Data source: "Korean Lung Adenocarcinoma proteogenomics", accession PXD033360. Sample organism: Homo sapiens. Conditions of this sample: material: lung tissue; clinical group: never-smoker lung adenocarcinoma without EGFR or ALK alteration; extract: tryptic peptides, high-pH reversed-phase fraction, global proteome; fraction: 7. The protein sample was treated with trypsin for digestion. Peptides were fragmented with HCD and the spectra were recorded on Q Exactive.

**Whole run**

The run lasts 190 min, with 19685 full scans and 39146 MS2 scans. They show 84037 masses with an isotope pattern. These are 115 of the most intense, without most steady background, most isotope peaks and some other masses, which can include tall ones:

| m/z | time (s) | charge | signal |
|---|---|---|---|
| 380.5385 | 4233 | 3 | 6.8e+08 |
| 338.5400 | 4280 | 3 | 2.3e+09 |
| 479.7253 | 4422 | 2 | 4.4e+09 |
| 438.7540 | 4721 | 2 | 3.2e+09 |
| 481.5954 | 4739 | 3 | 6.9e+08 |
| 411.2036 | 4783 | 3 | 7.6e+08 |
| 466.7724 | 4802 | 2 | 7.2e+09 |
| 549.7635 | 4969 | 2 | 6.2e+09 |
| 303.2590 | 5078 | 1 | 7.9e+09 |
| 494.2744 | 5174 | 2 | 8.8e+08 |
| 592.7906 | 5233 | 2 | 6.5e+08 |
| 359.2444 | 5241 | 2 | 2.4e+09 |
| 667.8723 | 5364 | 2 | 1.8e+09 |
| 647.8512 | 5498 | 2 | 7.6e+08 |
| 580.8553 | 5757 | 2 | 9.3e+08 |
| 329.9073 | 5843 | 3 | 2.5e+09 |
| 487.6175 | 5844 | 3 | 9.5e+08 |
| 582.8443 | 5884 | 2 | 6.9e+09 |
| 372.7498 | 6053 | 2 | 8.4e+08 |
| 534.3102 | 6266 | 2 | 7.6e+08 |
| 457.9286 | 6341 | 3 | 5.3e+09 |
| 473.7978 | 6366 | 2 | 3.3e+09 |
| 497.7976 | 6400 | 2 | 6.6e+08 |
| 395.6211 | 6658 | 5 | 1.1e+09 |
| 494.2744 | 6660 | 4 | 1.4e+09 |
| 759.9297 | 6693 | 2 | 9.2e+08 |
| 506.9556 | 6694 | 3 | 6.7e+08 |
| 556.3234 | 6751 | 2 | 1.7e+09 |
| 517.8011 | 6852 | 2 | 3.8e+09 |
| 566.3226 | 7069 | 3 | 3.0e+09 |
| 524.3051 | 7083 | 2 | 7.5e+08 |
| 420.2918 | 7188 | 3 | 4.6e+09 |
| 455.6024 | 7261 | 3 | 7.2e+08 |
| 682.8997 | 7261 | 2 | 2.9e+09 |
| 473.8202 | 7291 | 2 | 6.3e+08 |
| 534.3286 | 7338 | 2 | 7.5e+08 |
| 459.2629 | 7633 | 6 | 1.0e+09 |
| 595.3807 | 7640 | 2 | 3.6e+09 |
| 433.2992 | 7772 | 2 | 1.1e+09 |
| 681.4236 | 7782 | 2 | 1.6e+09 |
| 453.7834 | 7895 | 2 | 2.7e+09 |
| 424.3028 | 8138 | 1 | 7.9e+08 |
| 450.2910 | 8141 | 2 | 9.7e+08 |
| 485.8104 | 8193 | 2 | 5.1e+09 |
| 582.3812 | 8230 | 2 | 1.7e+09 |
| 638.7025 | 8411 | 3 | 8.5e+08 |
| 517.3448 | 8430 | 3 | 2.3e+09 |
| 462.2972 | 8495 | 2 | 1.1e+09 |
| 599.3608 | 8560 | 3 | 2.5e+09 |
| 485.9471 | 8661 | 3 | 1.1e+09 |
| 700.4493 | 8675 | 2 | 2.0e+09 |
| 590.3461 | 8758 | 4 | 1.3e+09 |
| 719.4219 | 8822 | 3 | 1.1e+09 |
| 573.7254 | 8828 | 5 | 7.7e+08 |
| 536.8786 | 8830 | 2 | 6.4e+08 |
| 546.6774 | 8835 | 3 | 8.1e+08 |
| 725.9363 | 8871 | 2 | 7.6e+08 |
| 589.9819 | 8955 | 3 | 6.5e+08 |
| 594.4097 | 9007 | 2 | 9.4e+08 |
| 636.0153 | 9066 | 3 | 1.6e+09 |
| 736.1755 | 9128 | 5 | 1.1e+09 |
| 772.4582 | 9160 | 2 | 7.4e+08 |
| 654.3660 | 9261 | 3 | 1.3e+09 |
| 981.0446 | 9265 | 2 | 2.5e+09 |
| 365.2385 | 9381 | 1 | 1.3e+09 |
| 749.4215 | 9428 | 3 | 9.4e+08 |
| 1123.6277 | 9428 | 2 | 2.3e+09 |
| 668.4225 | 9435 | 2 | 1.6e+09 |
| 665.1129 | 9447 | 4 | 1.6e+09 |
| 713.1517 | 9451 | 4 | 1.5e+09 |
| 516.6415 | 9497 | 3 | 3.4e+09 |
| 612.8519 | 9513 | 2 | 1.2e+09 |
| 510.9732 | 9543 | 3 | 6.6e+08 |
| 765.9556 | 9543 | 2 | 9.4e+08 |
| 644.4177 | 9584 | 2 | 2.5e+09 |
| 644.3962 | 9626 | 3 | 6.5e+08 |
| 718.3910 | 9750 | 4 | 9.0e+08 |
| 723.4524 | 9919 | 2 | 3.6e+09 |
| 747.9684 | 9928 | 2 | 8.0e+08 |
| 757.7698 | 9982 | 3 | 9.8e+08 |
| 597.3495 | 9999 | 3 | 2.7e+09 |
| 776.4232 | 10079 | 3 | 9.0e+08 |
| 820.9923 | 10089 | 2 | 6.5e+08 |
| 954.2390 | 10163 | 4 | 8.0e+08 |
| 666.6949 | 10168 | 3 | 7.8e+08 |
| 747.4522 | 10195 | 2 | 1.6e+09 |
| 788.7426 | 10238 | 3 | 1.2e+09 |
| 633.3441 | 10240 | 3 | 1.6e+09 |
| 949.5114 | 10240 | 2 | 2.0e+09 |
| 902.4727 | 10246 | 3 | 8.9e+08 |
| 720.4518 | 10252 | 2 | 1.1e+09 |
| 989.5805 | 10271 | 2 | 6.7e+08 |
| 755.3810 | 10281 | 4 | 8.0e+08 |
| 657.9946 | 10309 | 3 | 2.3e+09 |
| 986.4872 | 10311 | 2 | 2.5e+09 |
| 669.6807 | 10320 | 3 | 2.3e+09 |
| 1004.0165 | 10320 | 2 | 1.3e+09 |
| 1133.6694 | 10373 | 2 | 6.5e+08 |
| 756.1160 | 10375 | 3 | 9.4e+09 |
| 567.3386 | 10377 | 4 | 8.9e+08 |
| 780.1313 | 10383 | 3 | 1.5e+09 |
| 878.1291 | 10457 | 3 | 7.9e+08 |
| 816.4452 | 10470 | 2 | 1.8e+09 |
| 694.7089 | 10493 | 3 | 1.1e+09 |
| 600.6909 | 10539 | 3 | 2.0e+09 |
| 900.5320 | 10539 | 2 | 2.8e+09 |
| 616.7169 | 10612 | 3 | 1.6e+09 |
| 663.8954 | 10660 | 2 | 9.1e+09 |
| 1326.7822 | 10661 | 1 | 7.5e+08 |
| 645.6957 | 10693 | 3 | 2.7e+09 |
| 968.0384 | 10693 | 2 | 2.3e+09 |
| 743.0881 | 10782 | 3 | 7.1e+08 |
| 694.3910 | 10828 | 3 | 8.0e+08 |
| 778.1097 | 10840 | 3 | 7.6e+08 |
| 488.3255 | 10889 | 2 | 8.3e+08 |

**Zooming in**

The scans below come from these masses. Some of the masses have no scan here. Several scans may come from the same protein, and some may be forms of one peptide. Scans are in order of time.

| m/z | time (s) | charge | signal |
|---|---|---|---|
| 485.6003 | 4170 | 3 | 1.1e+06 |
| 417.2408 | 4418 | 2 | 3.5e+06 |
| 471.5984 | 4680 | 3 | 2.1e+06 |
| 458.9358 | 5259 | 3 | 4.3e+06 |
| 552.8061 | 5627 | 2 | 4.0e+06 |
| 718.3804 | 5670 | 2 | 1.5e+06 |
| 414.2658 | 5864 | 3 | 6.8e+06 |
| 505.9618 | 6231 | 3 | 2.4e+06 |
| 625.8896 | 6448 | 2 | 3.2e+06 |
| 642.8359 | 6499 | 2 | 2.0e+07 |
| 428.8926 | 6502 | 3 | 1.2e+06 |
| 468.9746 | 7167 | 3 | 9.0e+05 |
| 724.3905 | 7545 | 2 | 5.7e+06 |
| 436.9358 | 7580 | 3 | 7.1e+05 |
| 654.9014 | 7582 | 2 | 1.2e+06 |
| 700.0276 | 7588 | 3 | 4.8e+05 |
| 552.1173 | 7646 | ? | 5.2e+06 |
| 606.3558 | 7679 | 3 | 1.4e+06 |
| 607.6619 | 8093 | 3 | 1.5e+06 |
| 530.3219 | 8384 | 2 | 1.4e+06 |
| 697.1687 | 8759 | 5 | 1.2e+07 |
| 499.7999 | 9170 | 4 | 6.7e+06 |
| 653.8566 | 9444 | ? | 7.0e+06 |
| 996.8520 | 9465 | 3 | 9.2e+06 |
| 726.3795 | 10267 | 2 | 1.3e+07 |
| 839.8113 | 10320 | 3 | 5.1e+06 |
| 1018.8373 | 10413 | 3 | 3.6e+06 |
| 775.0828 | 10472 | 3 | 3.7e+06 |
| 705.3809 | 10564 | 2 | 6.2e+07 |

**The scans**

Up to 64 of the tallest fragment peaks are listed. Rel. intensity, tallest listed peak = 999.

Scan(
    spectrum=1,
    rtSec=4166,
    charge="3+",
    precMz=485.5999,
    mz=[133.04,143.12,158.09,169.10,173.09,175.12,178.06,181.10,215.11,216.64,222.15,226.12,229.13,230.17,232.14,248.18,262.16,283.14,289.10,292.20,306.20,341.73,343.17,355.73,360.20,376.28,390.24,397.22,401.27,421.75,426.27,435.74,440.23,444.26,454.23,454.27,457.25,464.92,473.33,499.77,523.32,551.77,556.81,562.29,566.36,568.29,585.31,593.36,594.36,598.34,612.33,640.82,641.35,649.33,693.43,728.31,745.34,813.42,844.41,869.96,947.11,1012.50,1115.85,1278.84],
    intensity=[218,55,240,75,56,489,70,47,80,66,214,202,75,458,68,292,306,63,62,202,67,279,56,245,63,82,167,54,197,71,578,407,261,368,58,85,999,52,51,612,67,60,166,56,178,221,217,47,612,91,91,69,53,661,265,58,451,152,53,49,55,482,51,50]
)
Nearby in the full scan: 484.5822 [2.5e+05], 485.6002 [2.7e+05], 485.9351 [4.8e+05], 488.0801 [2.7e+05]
Explained peaks: 175.12 [y1+], 232.14 [y2+], 360.20 [y3+], 457.25 [y4+], 229.13 [y4++], 585.31 [y5+], 745.34 [y6+], 844.41 [y7+], 1012.50 [y9+], 222.15 [b2++], 306.20 [b4++], 355.73 [b5++], 435.74 [b6++], 499.77 [b7++], 612.33 [b9++], 158.09 [y1-NH3+], 215.11 [y2-NH3+], 343.17 [y3-NH3+], 440.23 [y4-NH3+], 568.29 [y5-NH3+], 728.31 [y6-NH3+], 426.27 [b2-NH3+], 523.32 [b3-NH3+], 262.16 [b3-NH3++], 594.36 [b4-NH3+], 693.43 [b5-NH3+], 169.10 [int(PA)], 226.12 [int(QP)], 283.14 [int(PQG)], 289.10 [int(C[+57.0215]Q)], 133.04 [immonium C(cam)], 230.17 [whole tag]
Possible peptides:
- [+229.1629]-GRPAVC[+57.0215]QPQGR, 99%
Protein: Keratinocyte proline-rich protein (KPRP, Q5T749) (or a close relative), a common contaminant

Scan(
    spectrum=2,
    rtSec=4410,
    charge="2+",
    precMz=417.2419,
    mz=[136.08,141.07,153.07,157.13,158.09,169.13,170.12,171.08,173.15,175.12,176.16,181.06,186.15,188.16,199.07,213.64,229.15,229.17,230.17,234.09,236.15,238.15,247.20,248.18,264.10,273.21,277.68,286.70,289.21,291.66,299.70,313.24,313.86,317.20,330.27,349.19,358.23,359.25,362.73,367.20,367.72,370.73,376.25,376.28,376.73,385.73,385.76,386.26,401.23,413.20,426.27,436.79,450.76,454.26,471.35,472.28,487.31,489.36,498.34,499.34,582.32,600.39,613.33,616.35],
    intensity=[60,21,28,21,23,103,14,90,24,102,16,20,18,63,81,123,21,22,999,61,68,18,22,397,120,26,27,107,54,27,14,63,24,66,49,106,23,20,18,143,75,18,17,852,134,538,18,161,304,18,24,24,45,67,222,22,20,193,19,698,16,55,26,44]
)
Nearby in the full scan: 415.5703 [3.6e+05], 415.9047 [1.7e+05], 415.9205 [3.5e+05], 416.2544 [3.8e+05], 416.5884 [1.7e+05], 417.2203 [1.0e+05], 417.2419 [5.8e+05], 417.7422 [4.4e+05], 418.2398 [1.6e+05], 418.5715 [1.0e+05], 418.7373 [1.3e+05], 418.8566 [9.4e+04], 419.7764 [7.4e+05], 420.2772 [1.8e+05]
Explained peaks: no ion series assigned
Possible peptides: unassigned

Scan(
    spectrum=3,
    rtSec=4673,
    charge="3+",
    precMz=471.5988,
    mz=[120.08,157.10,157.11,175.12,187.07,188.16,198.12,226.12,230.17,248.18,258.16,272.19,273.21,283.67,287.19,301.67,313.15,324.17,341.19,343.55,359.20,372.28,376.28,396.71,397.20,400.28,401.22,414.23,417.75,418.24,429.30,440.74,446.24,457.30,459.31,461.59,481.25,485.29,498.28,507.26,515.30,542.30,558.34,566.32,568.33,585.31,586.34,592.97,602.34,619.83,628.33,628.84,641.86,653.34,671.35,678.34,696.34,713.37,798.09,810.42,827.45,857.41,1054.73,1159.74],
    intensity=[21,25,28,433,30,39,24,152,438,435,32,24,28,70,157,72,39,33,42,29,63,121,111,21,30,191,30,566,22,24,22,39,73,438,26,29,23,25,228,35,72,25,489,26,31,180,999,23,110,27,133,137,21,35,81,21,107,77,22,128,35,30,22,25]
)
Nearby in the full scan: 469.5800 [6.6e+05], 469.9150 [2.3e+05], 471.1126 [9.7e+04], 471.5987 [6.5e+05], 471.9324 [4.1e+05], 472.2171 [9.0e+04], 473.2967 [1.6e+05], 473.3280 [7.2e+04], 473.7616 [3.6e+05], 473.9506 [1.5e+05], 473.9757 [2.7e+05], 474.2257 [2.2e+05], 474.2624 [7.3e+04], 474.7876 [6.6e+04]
Explained peaks: 175.12 [y1+], 515.30 [y4+], 258.16 [y4++], 602.34 [y5+], 301.67 [y5++], 827.45 [y7+], 414.23 [y7++], 507.26 [y9++], 287.19 [b1+], 400.28 [b2+], 457.30 [b3+], 586.34 [b4+], 157.11 [y1-H2O+], 401.22 [y3-NH3+], 498.28 [y4-NH3+], 585.31 [y5-NH3+], 713.37 [y6-NH3+], 810.42 [y7-NH3+], 568.33 [b4-H2O+], 372.28 [a2+], 429.30 [a3+], 558.34 [a4+], 187.07 [int(GE)], 198.12 [int(PQ-CO)], 226.12 [int(PQ)], 313.15 [int(PQS)], 341.19 [int(PSR)], 653.34 [int(PQSPSR)], 230.17 [whole tag]
Possible peptides:
- [+229.1629]-GIGEPQSPSRR, 99%
Protein: EF-hand domain-containing protein D2 (EFHD2, Q96C19)

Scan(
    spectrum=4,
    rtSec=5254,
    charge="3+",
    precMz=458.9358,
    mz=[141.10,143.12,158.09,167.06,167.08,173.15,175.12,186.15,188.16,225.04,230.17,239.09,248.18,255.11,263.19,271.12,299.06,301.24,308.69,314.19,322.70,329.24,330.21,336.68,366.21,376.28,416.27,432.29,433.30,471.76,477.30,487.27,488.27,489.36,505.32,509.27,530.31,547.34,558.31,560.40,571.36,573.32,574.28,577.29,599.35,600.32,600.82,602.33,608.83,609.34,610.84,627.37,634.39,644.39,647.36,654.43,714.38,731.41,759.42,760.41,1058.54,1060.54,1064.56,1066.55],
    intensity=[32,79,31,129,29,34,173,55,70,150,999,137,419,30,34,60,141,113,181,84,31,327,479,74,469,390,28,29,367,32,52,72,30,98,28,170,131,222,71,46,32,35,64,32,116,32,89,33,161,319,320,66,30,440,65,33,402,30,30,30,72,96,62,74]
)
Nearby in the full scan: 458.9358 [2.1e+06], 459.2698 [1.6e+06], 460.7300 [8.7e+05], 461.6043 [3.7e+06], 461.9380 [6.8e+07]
Explained peaks: 376.28 [y1+], 433.30 [y2+], 547.34 [y3+], 644.39 [y4+], 322.70 [y4++], 759.42 [y5+], 329.24 [b1+], 308.69 [b3++], 731.41 [b4+], 366.21 [b4++], 471.76 [b6++], 416.27 [y2-NH3+], 530.31 [y3-NH3+], 627.37 [y4-NH3+], 314.19 [y4-NH3++], 599.35 [b3-NH3+], 714.38 [b4-NH3+], 301.24 [a1+], 432.29 [a2+], 230.17 [whole tag]
Possible peptides:
- [+229.1629]-VMRDPNGK[+229.1629], 99%
Protein: Polyadenylate-binding protein 4 (PABPC4, Q13310)

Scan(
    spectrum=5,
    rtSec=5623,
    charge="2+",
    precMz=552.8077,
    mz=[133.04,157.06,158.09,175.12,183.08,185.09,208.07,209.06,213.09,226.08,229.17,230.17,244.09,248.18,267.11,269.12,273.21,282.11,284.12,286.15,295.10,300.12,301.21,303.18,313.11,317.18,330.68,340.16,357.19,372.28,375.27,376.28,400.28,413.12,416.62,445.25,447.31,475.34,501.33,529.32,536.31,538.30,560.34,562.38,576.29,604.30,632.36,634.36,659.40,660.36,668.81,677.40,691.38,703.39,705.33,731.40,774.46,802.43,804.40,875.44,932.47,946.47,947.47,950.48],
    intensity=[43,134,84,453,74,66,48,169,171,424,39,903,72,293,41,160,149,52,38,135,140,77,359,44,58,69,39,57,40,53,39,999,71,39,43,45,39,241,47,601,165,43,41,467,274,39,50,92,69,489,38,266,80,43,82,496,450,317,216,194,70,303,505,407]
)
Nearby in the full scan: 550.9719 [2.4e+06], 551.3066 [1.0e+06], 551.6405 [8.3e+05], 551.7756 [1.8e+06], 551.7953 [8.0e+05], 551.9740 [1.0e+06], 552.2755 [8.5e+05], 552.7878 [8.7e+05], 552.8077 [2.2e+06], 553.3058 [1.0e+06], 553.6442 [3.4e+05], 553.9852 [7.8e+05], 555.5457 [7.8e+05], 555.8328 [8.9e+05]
Explained peaks: 175.12 [y1+], 303.18 [y2+], 445.25 [y4+], 576.29 [y5+], 705.33 [y6+], 804.40 [y7+], 301.21 [b1+], 400.28 [b2+], 529.32 [b3+], 660.36 [b4+], 731.40 [b5+], 802.43 [b6+], 158.09 [y1-NH3+], 286.15 [y2-NH3+], 357.19 [y3-NH3+], 273.21 [a1+], 372.28 [a2+], 501.33 [a3+], 632.36 [a4+], 230.17 [whole tag]
Possible peptides:
- [+229.1629]-AVEMAAQR, 99%
Protein: Glycerol-3-phosphate phosphatase (PGP, A6NDG6)

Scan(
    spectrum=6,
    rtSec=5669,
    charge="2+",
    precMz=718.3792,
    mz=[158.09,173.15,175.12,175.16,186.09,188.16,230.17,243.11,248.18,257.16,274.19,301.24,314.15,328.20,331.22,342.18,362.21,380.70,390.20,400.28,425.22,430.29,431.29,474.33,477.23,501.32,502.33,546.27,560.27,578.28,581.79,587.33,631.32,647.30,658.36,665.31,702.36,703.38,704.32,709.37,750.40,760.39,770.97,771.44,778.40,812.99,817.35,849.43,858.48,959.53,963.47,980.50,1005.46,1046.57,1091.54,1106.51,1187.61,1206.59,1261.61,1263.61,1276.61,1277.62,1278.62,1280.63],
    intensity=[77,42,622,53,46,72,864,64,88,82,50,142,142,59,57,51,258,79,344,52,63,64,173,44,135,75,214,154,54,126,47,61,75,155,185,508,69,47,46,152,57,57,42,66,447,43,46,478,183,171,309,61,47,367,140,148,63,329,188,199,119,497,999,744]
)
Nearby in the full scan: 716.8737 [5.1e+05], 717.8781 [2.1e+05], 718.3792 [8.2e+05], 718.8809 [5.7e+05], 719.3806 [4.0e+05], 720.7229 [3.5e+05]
Explained peaks: 175.12 [y1+], 274.19 [y2+], 587.33 [y5+], 658.36 [y6+], 771.44 [y7+], 858.48 [y8+], 959.53 [y9+], 1046.57 [y10+], 390.20 [b1+], 477.23 [b2+], 578.28 [b3+], 665.31 [b4+], 778.40 [b5+], 849.43 [b6+], 963.47 [b7+], 1091.54 [b8+], 158.09 [y1-NH3+], 257.16 [y2-NH3+], 328.20 [y3-NH3+], 560.27 [b3-H2O+], 647.30 [b4-H2O+], 760.39 [b5-H2O+], 362.21 [a1+], 750.40 [a5+], 709.37 [parent-H2O++], 186.09 [int(AN)], 243.11 [int(NQ)], 314.15 [int(ANQ)], 230.17 [whole tag]
Possible peptides:
- [+229.1629]-C[+57.0215]STSIANQAVR, 99%
Protein: PDZ and LIM domain protein 2 (PDLIM2, Q96JY6)

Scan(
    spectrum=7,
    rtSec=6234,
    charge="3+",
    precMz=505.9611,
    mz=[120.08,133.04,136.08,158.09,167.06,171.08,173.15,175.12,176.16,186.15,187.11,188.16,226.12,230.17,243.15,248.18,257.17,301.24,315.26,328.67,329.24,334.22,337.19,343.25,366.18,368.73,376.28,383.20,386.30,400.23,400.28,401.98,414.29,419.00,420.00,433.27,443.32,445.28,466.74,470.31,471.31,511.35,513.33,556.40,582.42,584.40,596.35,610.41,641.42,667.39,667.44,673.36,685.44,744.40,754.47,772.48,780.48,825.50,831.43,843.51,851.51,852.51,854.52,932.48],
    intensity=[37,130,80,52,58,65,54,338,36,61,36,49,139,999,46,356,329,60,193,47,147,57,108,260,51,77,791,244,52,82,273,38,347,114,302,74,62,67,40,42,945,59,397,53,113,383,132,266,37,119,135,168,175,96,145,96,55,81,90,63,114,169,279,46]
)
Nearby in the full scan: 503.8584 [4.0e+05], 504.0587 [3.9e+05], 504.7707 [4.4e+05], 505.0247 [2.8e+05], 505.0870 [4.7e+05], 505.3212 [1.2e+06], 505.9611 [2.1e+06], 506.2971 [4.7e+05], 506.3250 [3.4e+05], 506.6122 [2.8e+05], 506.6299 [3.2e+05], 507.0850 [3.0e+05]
Explained peaks: 376.28 [y1+], 513.33 [y2+], 257.17 [y2++], 673.36 [y3+], 337.19 [y3++], 744.40 [y4+], 831.43 [y5+], 932.48 [y6+], 466.74 [y6++], 329.24 [b1+], 400.28 [b2+], 471.31 [b3+], 584.40 [b4+], 685.44 [b5+], 772.48 [b6+], 843.51 [b7+], 328.67 [y3-NH3++], 667.44 [b5-H2O+], 754.47 [b6-H2O+], 825.50 [b7-H2O+], 301.24 [a1+], 443.32 [a3+], 556.40 [a4+], 133.04 [immonium C(cam)], 230.17 [whole tag]
Possible peptides:
- [+229.1629]-VAAITSAC[+57.0215]HK[+229.1629], 99%
Protein: Protein S100-P (S100P, P25815)

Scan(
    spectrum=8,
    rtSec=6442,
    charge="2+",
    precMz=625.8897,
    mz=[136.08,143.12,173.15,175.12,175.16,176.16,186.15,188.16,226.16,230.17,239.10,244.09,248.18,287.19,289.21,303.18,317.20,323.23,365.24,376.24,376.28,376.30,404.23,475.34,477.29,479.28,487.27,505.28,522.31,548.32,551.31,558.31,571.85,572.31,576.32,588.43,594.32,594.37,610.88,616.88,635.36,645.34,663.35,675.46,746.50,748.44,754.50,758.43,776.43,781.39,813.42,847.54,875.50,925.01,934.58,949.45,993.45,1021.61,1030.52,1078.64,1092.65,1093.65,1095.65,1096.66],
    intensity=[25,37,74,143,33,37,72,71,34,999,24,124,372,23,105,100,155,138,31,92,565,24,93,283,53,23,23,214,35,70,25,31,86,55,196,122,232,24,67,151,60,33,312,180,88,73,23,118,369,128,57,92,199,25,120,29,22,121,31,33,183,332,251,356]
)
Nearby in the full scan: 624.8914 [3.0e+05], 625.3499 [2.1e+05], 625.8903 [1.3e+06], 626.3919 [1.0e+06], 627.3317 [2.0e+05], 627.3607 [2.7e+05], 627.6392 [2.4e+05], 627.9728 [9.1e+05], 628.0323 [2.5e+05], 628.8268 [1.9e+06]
Explained peaks: 376.28 [y1+], 475.34 [y2+], 588.43 [y3+], 675.46 [y4+], 746.50 [y5+], 847.54 [y6+], 934.58 [y7+], 317.20 [b1+], 404.23 [b2+], 505.28 [b3+], 576.32 [b4+], 663.35 [b5+], 776.43 [b6+], 875.50 [b7+], 365.24 [y5-NH3++], 487.27 [b3-H2O+], 558.31 [b4-H2O+], 645.34 [b5-H2O+], 758.43 [b6-H2O+], 289.21 [a1+], 376.24 [a2+], 477.29 [a3+], 548.32 [a4+], 635.36 [a5+], 748.44 [a6+], 616.88 [parent-H2O++], 230.17 [whole tag]
Possible peptides:
- [+229.1629]-SSTASLVK[+229.1629], 99%
Protein: WD repeat-containing protein 46 (WDR46, O15213)

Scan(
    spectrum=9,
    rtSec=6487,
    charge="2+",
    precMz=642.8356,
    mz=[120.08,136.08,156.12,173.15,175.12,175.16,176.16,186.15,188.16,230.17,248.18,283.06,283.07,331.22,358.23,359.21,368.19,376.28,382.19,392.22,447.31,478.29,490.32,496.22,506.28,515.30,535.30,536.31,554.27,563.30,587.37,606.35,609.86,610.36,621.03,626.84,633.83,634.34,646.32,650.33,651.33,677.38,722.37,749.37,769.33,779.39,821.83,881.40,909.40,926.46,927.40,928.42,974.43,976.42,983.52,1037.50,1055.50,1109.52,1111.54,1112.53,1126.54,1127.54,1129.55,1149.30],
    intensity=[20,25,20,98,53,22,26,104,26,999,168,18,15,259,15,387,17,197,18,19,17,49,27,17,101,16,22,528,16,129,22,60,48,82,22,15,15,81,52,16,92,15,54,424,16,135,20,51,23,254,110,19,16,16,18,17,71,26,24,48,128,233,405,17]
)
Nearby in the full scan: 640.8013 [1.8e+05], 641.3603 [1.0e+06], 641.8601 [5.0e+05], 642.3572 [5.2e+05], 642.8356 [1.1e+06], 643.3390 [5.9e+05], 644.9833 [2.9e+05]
Explained peaks: 376.28 [y1+], 536.31 [y2+], 651.33 [y3+], 722.37 [y4+], 779.39 [y5+], 926.46 [y6+], 359.21 [b1+], 506.28 [b2+], 563.30 [b3+], 634.34 [b4+], 749.37 [b5+], 909.40 [b6+], 331.22 [a1+], 478.29 [a2+], 535.30 [a3+], 606.35 [a4+], 881.40 [a6+], 633.83 [parent-H2O++], 120.08 [immonium F], 230.17 [whole tag]
Possible peptides:
- [+229.1629]-EFGADC[+57.0215]K[+229.1629], 99%
Protein: Midkine (MDK, P21741)

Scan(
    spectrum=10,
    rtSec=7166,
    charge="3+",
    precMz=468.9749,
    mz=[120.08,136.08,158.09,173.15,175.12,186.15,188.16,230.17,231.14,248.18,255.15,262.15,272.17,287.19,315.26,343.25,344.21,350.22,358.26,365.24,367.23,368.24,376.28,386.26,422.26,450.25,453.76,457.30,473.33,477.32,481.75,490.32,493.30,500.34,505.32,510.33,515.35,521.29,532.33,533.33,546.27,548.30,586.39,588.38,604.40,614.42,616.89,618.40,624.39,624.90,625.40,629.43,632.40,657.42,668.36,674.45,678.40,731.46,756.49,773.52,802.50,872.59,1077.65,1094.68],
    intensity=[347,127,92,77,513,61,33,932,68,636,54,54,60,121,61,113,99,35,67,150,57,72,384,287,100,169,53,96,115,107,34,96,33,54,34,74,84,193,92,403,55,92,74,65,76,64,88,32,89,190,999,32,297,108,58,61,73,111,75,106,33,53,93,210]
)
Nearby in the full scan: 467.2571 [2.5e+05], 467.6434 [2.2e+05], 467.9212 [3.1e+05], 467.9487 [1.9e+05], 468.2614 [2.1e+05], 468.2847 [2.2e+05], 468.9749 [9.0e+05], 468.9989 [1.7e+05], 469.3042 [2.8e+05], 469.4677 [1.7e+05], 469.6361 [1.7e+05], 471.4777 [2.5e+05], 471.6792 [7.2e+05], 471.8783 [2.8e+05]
Explained peaks: 175.12 [y1+], 674.45 [y4+], 773.52 [y5+], 872.59 [y6+], 510.33 [y7++], 287.19 [b1+], 386.26 [b2+], 533.33 [b3+], 632.40 [b4+], 731.46 [b5+], 802.50 [b6+], 158.09 [y1-NH3+], 515.35 [y2-NH3+], 586.39 [y3-NH3+], 657.42 [y4-NH3+], 756.49 [y5-NH3+], 358.26 [a2+], 604.40 [a4+], 500.34 [int(AAK[+229.1629])], 120.08 [immonium F], 230.17 [whole tag]
Possible peptides:
- [+229.1629]-GVFVVAAK[+229.1629]R, 99%
Protein: 3-ketoacyl-CoA thiolase, mitochondrial (ACAA2, P42765)

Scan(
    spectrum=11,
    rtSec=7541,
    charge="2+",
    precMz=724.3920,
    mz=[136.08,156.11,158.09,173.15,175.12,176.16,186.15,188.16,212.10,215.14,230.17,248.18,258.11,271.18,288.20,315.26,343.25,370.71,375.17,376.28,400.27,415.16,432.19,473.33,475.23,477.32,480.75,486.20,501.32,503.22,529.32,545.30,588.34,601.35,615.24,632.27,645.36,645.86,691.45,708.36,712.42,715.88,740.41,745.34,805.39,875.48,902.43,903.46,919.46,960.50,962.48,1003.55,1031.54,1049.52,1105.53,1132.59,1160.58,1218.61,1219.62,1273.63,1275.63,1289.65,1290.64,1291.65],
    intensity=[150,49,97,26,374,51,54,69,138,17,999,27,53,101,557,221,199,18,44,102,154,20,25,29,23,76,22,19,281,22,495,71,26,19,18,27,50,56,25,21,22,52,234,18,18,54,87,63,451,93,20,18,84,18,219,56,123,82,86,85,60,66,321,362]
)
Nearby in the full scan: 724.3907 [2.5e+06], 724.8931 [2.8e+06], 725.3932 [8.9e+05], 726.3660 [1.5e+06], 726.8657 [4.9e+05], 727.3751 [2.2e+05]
Explained peaks: 175.12 [y1+], 288.20 [y2+], 545.30 [y5+], 708.36 [y6+], 919.46 [y8+], 1105.53 [y10+], 343.25 [b1+], 400.27 [b2+], 529.32 [b3+], 740.41 [b5+], 960.50 [b7+], 1031.54 [b8+], 1160.58 [b9+], 158.09 [y1-NH3+], 271.18 [y2-NH3+], 805.39 [y7-NH3+], 902.43 [y8-NH3+], 315.26 [a1+], 501.32 [a3+], 712.42 [a5+], 1132.59 [a9+], 715.88 [parent-NH3++], 212.10 [int(PN)], 258.11 [int(GAE)], 375.17 [int(PNY)], 432.19 [int(PNYG)], 503.22 [int(PNYGA)], 632.27 [int(PNYGAE)], 136.08 [immonium Y], 230.17 [whole tag]
Possible peptides:
- [+229.1629]-LGEPNYGAEIR, 99%
Protein: Versican core protein (VCAN, P13611)

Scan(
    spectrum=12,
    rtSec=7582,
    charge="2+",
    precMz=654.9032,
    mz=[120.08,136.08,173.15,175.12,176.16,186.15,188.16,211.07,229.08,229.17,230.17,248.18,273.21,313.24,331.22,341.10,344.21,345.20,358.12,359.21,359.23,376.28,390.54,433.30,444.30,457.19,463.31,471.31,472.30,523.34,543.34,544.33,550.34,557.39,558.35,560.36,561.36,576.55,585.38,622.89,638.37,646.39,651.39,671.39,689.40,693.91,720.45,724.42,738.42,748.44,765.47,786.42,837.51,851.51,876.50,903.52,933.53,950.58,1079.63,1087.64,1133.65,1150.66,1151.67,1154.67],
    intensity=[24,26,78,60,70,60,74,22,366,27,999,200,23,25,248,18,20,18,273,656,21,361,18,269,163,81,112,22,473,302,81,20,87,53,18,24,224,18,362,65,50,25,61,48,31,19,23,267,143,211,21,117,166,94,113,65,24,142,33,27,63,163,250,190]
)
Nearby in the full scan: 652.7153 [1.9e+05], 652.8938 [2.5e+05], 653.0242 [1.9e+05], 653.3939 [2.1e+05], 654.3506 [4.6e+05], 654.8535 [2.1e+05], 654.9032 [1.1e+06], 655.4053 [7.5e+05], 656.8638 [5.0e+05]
Explained peaks: 376.28 [y1+], 433.30 [y2+], 561.36 [y3+], 724.42 [y4+], 837.51 [y5+], 950.58 [y6+], 359.21 [b1+], 472.30 [b2+], 585.38 [b3+], 748.44 [b4+], 876.50 [b5+], 933.53 [b6+], 544.33 [y3-NH3+], 331.22 [a1+], 444.30 [a2+], 557.39 [a3+], 720.45 [a4+], 646.39 [parent-NH3++], 136.08 [immonium Y], 230.17 [whole tag]
Possible peptides:
- [+229.1629]-EILYQGK[+229.1629], 90%
Protein: GRAM domain-containing protein 2B (GRAMD2B, Q96HH9)

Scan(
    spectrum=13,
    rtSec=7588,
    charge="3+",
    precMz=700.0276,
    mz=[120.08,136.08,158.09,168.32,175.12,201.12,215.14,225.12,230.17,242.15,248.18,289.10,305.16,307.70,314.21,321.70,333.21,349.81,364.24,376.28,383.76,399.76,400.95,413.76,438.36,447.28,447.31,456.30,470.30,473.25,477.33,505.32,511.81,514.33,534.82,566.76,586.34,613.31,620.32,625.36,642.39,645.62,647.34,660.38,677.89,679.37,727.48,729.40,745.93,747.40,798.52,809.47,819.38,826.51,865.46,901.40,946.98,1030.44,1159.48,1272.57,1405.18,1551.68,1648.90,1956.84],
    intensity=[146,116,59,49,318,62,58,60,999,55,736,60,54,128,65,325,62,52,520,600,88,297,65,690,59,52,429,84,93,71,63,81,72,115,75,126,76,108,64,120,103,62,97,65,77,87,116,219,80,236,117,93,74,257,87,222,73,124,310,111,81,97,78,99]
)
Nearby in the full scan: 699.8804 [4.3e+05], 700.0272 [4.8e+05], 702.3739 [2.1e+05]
Explained peaks: 175.12 [y1+], 613.31 [y4+], 901.40 [y6+], 1030.44 [y7+], 1159.48 [y8+], 1272.57 [y9+], 514.33 [b3+], 642.39 [b4+], 321.70 [b4++], 826.51 [b6+], 413.76 [b6++], 470.30 [b7++], 534.82 [b8++], 679.37 [b10++], 158.09 [y1-NH3+], 305.16 [y2-NH3+], 819.38 [y13-H2O++], 625.36 [b4-NH3+], 798.52 [a6+], 120.08 [immonium F], 136.08 [immonium Y], 230.17 [whole tag]
Possible peptides:
- [+229.1629]-RGAQLAIEEC[+57.0215]QYQFR, 99%
Protein: Protein Wnt-4 (WNT4, P56705)

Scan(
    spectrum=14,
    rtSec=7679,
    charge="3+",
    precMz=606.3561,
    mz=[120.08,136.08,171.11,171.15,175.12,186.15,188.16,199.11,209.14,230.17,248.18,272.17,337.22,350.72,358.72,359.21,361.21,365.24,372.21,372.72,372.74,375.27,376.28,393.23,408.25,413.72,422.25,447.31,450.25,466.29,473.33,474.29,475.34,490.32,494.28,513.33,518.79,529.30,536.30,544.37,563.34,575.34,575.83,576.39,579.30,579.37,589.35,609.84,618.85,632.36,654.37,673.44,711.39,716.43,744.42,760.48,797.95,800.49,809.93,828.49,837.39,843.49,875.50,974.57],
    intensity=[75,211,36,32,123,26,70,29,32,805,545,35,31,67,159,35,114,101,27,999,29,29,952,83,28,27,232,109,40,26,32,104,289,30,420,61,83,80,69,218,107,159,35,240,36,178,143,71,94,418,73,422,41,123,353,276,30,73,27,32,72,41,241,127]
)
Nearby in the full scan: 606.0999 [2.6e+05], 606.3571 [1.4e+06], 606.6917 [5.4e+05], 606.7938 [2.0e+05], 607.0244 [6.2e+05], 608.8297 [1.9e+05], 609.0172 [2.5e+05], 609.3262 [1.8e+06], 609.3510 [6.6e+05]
Explained peaks: 376.28 [y1+], 475.34 [y2+], 576.39 [y3+], 673.44 [y4+], 337.22 [y4++], 760.48 [y5+], 875.50 [y6+], 974.57 [y7+], 393.23 [b1+], 494.28 [b2+], 744.42 [b4+], 372.72 [b4++], 843.49 [b5+], 422.25 [b5++], 529.30 [b7++], 589.35 [b3-H2O+], 365.24 [a1+], 466.29 [a2+], 579.37 [a3+], 716.43 [a4+], 171.11 [int(PT-CO)], 199.11 [int(PT)], 136.08 [immonium Y], 230.17 [whole tag]
Possible peptides:
- [+229.1629]-YTLHVVDSPTVK[+229.1629], 99%
Protein: eEF1A lysine and N-terminal methyltransferase (METTL13, Q8N6R0)

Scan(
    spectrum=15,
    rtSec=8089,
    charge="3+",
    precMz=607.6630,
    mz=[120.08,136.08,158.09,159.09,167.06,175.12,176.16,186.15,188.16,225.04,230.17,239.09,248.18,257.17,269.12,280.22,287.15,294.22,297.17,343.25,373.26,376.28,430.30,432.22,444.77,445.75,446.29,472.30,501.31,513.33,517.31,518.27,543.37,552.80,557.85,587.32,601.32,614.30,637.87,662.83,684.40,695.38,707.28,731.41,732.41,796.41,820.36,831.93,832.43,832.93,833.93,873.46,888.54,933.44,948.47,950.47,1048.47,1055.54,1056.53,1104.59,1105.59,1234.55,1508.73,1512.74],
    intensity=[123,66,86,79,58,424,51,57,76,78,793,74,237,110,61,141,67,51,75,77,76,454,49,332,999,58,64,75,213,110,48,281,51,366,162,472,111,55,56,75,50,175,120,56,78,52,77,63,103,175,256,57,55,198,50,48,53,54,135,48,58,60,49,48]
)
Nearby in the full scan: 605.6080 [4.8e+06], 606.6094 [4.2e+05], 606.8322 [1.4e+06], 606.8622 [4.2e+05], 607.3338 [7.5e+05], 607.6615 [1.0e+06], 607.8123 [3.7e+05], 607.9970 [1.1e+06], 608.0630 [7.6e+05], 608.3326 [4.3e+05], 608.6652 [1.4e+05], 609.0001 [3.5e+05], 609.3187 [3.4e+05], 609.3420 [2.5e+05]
Explained peaks: 175.12 [y1+], 432.22 [y3+], 707.28 [y5+], 820.36 [y6+], 933.44 [y7+], 1048.47 [y8+], 1234.55 [y9+], 294.22 [b1++], 888.54 [b3+], 444.77 [b3++], 501.31 [b4++], 557.85 [b5++], 637.87 [b6++], 695.38 [b7++], 158.09 [y1-NH3+], 159.09 [immonium W], 230.17 [whole tag]
Possible peptides:
- [+229.1629]-K[+229.1629]WDLIC[+57.0215]DQER, 99%
Protein: Formin-like protein 3 (FMNL3, Q8IVF7)

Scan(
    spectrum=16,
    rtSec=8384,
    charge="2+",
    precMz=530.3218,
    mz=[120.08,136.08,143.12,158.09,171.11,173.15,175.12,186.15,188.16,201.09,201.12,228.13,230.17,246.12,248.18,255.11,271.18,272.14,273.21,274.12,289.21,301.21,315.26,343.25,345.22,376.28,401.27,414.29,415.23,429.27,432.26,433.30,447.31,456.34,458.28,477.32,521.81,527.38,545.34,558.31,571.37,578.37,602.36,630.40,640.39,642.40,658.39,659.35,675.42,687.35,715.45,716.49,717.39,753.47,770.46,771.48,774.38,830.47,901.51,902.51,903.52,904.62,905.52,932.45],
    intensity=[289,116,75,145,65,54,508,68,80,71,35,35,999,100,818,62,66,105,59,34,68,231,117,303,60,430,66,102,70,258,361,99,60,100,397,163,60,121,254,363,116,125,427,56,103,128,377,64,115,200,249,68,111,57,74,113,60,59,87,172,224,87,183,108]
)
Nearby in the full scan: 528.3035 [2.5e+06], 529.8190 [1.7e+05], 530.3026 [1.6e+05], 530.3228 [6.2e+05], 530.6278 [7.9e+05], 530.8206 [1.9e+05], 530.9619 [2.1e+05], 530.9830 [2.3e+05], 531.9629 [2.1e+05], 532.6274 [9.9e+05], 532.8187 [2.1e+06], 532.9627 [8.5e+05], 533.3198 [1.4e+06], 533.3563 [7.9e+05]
Explained peaks: 175.12 [y1+], 602.36 [y5+], 717.39 [y6+], 343.25 [b1+], 458.28 [b2+], 571.37 [b3+], 658.39 [b4+], 771.48 [b5+], 158.09 [y1-NH3+], 272.14 [y2-NH3+], 640.39 [b4-H2O+], 753.47 [b5-H2O+], 315.26 [a1+], 630.40 [a4+], 521.81 [parent-NH3++], 230.17 [whole tag]
Possible peptides:
- [+229.1629]-LDLSINR, 70%
- [+229.1629]-LDLSLNR, 15%
Protein: Leucine-rich repeat-containing protein 31 (LRRC31, Q6UY01) (or a close relative)

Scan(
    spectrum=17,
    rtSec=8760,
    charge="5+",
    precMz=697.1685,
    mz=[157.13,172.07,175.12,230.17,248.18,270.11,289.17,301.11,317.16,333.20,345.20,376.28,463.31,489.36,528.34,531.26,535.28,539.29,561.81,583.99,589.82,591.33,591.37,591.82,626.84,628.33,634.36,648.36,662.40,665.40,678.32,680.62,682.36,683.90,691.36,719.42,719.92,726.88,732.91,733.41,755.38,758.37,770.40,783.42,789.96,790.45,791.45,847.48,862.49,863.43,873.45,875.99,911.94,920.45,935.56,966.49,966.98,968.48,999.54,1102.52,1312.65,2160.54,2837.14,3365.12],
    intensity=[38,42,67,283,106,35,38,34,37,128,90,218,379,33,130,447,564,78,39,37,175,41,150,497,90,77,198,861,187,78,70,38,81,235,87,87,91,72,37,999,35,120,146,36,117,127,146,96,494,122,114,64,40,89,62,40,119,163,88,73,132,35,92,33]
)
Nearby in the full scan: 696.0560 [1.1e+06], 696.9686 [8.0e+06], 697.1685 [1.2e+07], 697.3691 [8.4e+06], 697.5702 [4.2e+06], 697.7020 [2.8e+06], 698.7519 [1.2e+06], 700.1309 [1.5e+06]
Explained peaks: 376.28 [y1+], 463.31 [y2+], 591.37 [y3+], 662.40 [y4+], 791.45 [y5+], 862.49 [y6+], 999.54 [y7+], 628.33 [y28^5], 345.20 [b1+], 531.26 [b3+], 535.28 [b8++], 591.82 [b9++], 648.36 [b10++], 733.41 [b12++], 789.96 [b13++], 783.42 [b5-NH3+], 172.07 [int(NG)], 270.11 [int(PGD)], 301.11 [int(NGE)], 230.17 [whole tag], 790.45 [b13++ 13C]
Possible peptides:
- [+229.1629]-DADLRPGDIIVAINGESAEGM[+15.9949]LHAEAQSK[+229.1629], 99%
Protein: PDZ and LIM domain protein 2 (PDLIM2, Q96JY6)

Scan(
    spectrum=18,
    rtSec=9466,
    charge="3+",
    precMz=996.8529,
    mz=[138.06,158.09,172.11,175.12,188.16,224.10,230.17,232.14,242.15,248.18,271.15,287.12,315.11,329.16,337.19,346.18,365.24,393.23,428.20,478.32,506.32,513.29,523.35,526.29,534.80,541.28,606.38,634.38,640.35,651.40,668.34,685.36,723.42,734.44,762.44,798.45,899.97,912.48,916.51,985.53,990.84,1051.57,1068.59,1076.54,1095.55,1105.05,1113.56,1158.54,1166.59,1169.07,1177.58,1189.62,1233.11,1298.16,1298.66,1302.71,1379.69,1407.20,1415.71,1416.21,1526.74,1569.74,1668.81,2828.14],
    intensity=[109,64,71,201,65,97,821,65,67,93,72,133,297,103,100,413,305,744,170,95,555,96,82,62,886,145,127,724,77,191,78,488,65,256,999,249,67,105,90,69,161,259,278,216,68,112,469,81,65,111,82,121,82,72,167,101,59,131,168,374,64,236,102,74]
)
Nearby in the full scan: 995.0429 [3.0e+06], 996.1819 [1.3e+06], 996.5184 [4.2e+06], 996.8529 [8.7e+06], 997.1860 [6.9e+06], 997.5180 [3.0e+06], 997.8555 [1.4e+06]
Explained peaks: 175.12 [y1+], 232.14 [y2+], 346.18 [y3+], 685.36 [y6+], 798.45 [y7+], 1068.59 [y9+], 534.80 [y9++], 899.97 [y16++], 1113.56 [y20++], 1177.58 [y21++], 1298.16 [y23++], 393.23 [b1+], 506.32 [b2+], 634.38 [b3+], 762.44 [b4+], 916.51 [b6+], 1076.54 [b7+], 1189.62 [b8+], 1302.71 [b9+], 1095.55 [b17++], 158.09 [y1-NH3+], 329.16 [y3-NH3+], 668.34 [y6-NH3+], 1051.57 [y9-NH3+], 526.29 [y9-NH3++], 1166.59 [y10-NH3+], 1569.74 [y14-NH3+], 1668.81 [y15-NH3+], 1105.05 [y20-NH3++], 1169.07 [y21-NH3++], 1233.11 [y22-NH3++], 365.24 [a1+], 478.32 [a2+], 606.38 [a3+], 734.44 [a4+], 990.84 [parent-NH3+++], 242.15 [int(LQ)], 271.15 [int(NR)], 315.11 [int(PGC[+57.0215])], 428.20 [int(PGC[+57.0215]L)], 541.28 [int(PGC[+57.0215]LL)], 640.35 [int(PGC[+57.0215]LLV)], 230.17 [whole tag], 1298.66 [y23++ 13C]
Possible peptides:
- [+229.1629]-YLQQPGC[+57.0215]LLVGTNMDNRLPLENGR as its M+1 isotope, 99%
Protein: Glycerol-3-phosphate phosphatase (PGP, A6NDG6)

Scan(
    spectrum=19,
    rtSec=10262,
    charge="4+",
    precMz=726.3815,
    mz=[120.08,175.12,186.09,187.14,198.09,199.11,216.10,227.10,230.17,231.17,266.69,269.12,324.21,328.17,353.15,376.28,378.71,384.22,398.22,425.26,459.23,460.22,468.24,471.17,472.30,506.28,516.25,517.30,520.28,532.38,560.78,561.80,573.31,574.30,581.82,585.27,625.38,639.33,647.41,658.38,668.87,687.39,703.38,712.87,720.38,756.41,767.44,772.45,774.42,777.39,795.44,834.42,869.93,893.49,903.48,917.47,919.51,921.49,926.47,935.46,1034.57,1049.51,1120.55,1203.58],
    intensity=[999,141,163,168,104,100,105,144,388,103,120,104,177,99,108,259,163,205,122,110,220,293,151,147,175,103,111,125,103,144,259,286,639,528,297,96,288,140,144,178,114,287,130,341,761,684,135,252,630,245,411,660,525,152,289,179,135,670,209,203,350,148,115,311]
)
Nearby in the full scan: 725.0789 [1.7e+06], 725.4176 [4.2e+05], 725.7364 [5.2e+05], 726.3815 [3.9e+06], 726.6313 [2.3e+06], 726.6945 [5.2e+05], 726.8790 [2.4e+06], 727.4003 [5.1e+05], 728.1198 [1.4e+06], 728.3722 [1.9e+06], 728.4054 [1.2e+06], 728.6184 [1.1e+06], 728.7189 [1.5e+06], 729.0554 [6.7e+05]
Explained peaks: 175.12 [y1+], 425.26 [y3+], 625.38 [y5+], 772.45 [y6+], 919.51 [y7+], 472.30 [b2+], 658.38 [b3+], 795.44 [b4+], 398.22 [b4++], 520.28 [b6++], 561.80 [b7-H2O++], 668.87 [b9-H2O++], 767.44 [a4+], 471.17 [int(PEED)], 120.08 [immonium F], 230.17 [whole tag]
Possible peptides:
- [+229.1629]-LEWHPFTLTSAPEEDFFSIHIR as its M+1 isotope, 85%
Protein: NADPH oxidase 2 (CYBB, P04839) (or a close relative)

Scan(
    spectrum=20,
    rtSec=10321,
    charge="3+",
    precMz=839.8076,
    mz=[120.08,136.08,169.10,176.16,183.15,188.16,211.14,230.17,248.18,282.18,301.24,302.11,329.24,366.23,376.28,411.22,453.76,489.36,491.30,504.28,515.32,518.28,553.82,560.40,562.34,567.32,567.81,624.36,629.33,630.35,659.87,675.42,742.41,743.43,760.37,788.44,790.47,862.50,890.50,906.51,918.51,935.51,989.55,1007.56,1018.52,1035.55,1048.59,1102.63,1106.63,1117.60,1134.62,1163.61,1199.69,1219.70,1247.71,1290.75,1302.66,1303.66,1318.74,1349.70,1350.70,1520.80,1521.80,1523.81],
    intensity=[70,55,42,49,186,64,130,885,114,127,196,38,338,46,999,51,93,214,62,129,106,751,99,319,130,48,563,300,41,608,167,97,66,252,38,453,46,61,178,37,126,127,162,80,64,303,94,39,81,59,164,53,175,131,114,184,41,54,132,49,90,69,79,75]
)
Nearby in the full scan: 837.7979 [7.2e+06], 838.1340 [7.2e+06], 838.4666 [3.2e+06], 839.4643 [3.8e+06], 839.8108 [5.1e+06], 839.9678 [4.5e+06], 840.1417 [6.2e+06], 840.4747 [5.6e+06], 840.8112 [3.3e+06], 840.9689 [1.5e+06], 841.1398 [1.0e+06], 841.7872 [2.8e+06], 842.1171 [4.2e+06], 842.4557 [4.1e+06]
Explained peaks: 376.28 [y1+], 489.36 [y2+], 560.40 [y3+], 675.42 [y4+], 918.51 [y6+], 989.55 [y7+], 1102.63 [y8+], 1199.69 [y9+], 515.32 [b2+], 906.51 [b5+], 453.76 [b5++], 1035.55 [b6+], 518.28 [b6++], 1134.62 [b7+], 567.81 [b7++], 1247.71 [b8+], 624.36 [b8++], 1318.74 [b9+], 659.87 [b9++], 629.33 [b3-NH3+], 742.41 [b4-NH3+], 1018.52 [b6-NH3+], 1117.60 [b7-NH3+], 1007.56 [a6+], 1106.63 [a7+], 1219.70 [a8+], 1290.75 [a9+], 169.10 [int(AP)], 183.15 [int(PL-CO)], 211.14 [int(PL)], 282.18 [int(LAP)], 411.22 [int(PLAE)], 120.08 [immonium F], 230.17 [whole tag]
Possible peptides:
- [+229.1629]-REMIFEVLAPLAENDAIK[+229.1629], 99%
Protein: Rap1 GTPase-GDP dissociation stimulator 1 (RAP1GDS1, P52306)

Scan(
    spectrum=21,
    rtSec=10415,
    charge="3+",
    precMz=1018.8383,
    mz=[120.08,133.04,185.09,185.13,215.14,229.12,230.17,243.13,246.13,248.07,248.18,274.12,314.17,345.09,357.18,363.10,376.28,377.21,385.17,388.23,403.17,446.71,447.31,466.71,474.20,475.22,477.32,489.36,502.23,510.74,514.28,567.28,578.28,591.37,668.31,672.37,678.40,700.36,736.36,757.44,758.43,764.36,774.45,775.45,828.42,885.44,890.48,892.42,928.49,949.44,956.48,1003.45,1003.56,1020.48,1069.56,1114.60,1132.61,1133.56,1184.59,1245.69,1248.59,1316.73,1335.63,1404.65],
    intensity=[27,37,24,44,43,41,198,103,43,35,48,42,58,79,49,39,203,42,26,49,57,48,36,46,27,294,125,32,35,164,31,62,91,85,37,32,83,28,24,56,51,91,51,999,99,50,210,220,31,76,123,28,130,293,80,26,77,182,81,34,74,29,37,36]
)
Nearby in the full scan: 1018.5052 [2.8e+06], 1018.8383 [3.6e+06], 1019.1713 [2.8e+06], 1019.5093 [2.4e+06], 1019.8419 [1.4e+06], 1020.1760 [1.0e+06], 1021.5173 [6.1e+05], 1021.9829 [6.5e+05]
Explained peaks: 376.28 [y1+], 477.32 [y2+], 591.37 [y3+], 678.40 [y4+], 775.45 [y5+], 388.23 [y5++], 890.48 [y6+], 1003.56 [y7+], 1132.61 [y8+], 1245.69 [y9+], 1316.73 [y10+], 377.21 [b1+], 578.28 [b3+], 764.36 [b4+], 892.42 [b5+], 949.44 [b6+], 1020.48 [b7+], 1133.56 [b8+], 1248.59 [b9+], 1335.63 [b10+], 757.44 [y5-H2O+], 758.43 [y5-NH3+], 1114.60 [y8-H2O+], 514.28 [b3-CH4SO+], 700.36 [b4-CH4SO+], 828.42 [b5-CH4SO+], 885.44 [b6-CH4SO+], 956.48 [b7-CH4SO+], 1003.45 [b7-NH3+], 1069.56 [b8-CH4SO+], 1184.59 [b9-CH4SO+], 736.36 [a4+], 185.09 [int(PS)], 185.13 [int(AI)], 215.14 [int(LE-CO)], 229.12 [int(ID)], 243.13 [int(LE)], 246.13 [int(C[+57.0215]L-CO)], 248.07 [int(SC[+57.0215])], 274.12 [int(C[+57.0215]L)], 314.17 [int(LEA)], 345.09 [int(DSC[+57.0215]-H2O)], 357.18 [int(GAID)], 363.10 [int(DSC[+57.0215])], 403.17 [int(C[+57.0215]LE)], 474.20 [int(C[+57.0215]LEA)], 133.04 [immonium C(cam)], 230.17 [whole tag]
Possible peptides:
- [+229.1629]-M[+15.9949]SNWQGAIDSC[+57.0215]LEALELDPSNTK[+229.1629] as its M+1 isotope, 99%
Protein: Peptidyl-prolyl cis-trans isomerase D (PPID, Q08752)

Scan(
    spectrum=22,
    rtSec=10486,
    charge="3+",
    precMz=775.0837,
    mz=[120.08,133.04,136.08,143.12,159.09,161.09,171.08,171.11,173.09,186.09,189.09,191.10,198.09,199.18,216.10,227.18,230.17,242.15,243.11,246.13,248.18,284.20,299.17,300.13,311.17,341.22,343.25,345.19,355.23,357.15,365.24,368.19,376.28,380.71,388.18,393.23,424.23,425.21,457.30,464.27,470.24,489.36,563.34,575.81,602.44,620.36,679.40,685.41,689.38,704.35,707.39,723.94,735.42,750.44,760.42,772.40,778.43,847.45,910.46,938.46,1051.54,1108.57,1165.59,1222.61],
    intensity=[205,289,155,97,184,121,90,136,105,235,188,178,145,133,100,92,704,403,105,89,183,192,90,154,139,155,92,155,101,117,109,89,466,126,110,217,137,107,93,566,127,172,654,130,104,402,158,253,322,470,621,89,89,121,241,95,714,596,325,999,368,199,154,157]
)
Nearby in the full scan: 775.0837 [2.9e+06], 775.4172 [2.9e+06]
Explained peaks: 191.10 [y2+], 393.23 [b1+], 464.27 [b2+], 563.34 [b3+], 620.36 [b4+], 707.39 [b5+], 778.43 [b6+], 938.46 [b7+], 1051.54 [b8+], 1108.57 [b9+], 1165.59 [b10+], 1222.61 [b11+], 173.09 [y2-H2O+], 388.18 [y4-H2O+], 689.38 [b5-H2O+], 760.42 [b6-H2O+], 365.24 [a1+], 679.40 [a5+], 750.44 [a6+], 910.46 [a7+], 143.12 [int(AV-CO)], 161.09 [int(ST-CO)], 171.08 [int(ST-H2O)], 171.11 [int(AV)], 186.09 [int(GQ)], 189.09 [int(ST)], 198.09 [int(QS-H2O)], 199.18 [int(II-CO)], 216.10 [int(QS)], 227.18 [int(II)], 242.15 [int(IQ)], 243.11 [int(GGQ)], 284.20 [int(IAV)], 299.17 [int(QGI)], 300.13 [int(GGGQ)], 341.22 [int(GIAV)], 355.23 [int(IIQ)], 133.04 [immonium C(cam)], 136.08 [immonium Y], 230.17 [whole tag]
Possible peptides:
- [+229.1629]-YAVGSAC[+57.0215]IGGGQGIAVIIQSTA as its M+1 isotope, 99%
Protein: 3-ketoacyl-CoA thiolase, mitochondrial (ACAA2, P42765)

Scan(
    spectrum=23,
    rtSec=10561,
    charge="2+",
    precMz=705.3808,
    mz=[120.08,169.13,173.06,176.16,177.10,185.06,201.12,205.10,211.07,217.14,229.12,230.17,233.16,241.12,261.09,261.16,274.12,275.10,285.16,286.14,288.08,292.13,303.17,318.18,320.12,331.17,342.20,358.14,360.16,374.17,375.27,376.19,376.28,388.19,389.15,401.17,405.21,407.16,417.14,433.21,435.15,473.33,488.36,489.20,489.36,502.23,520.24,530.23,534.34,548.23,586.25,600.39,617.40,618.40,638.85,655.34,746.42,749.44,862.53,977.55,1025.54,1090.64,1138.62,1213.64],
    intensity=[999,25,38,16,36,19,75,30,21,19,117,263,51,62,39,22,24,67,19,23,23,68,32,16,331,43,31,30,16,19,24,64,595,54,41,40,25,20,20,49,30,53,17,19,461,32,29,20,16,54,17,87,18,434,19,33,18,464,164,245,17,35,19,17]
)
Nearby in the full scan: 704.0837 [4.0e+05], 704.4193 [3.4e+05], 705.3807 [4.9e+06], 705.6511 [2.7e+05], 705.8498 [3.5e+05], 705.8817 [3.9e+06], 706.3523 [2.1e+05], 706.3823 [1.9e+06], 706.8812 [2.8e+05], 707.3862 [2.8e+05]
Explained peaks: 376.28 [y1+], 489.36 [y2+], 618.40 [y3+], 749.44 [y4+], 862.53 [y5+], 977.55 [y6+], 1090.64 [y7+], 173.06 [b2+], 320.12 [b3+], 433.21 [b4+], 548.23 [b5+], 600.39 [y3-H2O+], 530.23 [b5-H2O+], 292.13 [a3+], 405.21 [a4+], 520.24 [a5+], 177.10 [int(GF-CO)], 201.12 [int(ID-CO)], 205.10 [int(GF)], 229.12 [int(ID)], 233.16 [int(FI-CO)], 261.09 [int(ME)], 261.16 [int(FI)], 318.18 [int(GFI)], 342.20 [int(IDL)], 360.16 [int(DLM)], 374.17 [int(LME)], 376.19 [int(FID)], 489.20 [int(DLME)], 120.08 [immonium F], 230.17 [whole tag]
Possible peptides:
- DGFIDLMELK[+229.1629], 99%
Protein: EF-hand domain-containing protein D2 (EFHD2, Q96C19) (or a close relative)

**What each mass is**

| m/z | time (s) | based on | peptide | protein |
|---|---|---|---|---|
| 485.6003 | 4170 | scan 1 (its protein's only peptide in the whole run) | [+229.1629]-GRPAVC[+57.0215]QPQGR | KPRP (or a close relative), a contaminant (rests on one peptide) |
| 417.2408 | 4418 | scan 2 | no label | - |
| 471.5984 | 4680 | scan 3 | [+229.1629]-GIGEPQSPSRR | EFHD2 |
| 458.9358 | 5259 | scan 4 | [+229.1629]-VMRDPNGK[+229.1629] | PABPC4 |
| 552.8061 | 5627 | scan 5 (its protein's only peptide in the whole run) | [+229.1629]-AVEMAAQR | PGP (rests on one peptide) |
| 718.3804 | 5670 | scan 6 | [+229.1629]-C[+57.0215]STSIANQAVR | PDLIM2 |
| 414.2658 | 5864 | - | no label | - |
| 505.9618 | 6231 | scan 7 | [+229.1629]-VAAITSAC[+57.0215]HK[+229.1629] | S100P |
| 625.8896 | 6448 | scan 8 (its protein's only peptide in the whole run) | [+229.1629]-SSTASLVK[+229.1629] | WDR46 (rests on one peptide) |
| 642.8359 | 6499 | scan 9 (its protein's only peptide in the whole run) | [+229.1629]-EFGADC[+57.0215]K[+229.1629] | MDK (rests on one peptide) |
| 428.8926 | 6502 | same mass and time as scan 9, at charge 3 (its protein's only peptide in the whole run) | [+229.1629]-EFGADC[+57.0215]K[+229.1629] | MDK (rests on one peptide) |
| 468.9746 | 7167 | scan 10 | [+229.1629]-GVFVVAAK[+229.1629]R | ACAA2 |
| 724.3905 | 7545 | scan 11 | [+229.1629]-LGEPNYGAEIR | VCAN |
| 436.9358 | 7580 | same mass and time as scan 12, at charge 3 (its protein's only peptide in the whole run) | [+229.1629]-EILYQGK[+229.1629] | GRAMD2B (rests on one peptide) |
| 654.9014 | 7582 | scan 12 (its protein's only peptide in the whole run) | [+229.1629]-EILYQGK[+229.1629] | GRAMD2B (rests on one peptide) |
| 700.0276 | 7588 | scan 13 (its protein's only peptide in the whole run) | [+229.1629]-RGAQLAIEEC[+57.0215]QYQFR | WNT4 (rests on one peptide) |
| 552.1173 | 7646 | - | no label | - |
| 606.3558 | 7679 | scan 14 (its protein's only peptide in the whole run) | [+229.1629]-YTLHVVDSPTVK[+229.1629] | METTL13 (rests on one peptide) |
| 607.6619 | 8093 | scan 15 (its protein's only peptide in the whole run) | [+229.1629]-K[+229.1629]WDLIC[+57.0215]DQER | FMNL3 (rests on one peptide) |
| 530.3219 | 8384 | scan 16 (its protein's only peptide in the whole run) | [+229.1629]-LDLSINR (I or L uncertain) | LRRC31 (or a close relative) (rests on one peptide) |
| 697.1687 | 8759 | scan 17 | [+229.1629]-DADLRPGDIIVAINGESAEGM[+15.9949]LHAEAQSK[+229.1629] | PDLIM2 |
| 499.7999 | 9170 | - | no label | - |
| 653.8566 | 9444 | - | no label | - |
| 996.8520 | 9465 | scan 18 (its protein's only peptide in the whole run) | [+229.1629]-YLQQPGC[+57.0215]LLVGTNMDNRLPLENGR as its M+1 isotope | PGP (rests on one peptide) |
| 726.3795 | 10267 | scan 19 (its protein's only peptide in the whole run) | [+229.1629]-LEWHPFTLTSAPEEDFFSIHIR as its M+1 isotope | CYBB (or a close relative) (rests on one peptide) |
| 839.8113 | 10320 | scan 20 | [+229.1629]-REMIFEVLAPLAENDAIK[+229.1629] | RAP1GDS1 |
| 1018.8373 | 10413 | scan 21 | [+229.1629]-M[+15.9949]SNWQGAIDSC[+57.0215]LEALELDPSNTK[+229.1629] as its M+1 isotope | PPID |
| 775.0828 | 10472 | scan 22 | [+229.1629]-YAVGSAC[+57.0215]IGGGQGIAVIIQSTA as its M+1 isotope | ACAA2 |
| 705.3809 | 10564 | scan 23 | DGFIDLMELK[+229.1629] | EFHD2 (or a close relative) |

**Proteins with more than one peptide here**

- Scans 3 and 23: 2 peptides of EF-hand domain-containing protein D2 (EFHD2, Q96C19). These scans cover residues 68-78 and 109-118 of its 240 residues. 1 of the peptides could also come from a close relative.
- Scans 5 and 18: 2 peptides of Glycerol-3-phosphate phosphatase (PGP, A6NDG6). These scans cover residues 187-210 and 221-228 of its 321 residues.
- Scans 6 and 17: 2 peptides of PDZ and LIM domain protein 2 (PDLIM2, Q96JY6). These scans cover residues 40-68 and 289-299 of its 352 residues.
- Scans 10 and 22: 2 peptides of 3-ketoacyl-CoA thiolase, mitochondrial (ACAA2, P42765). These scans cover residues 6-14 and 376-397 of its 397 residues.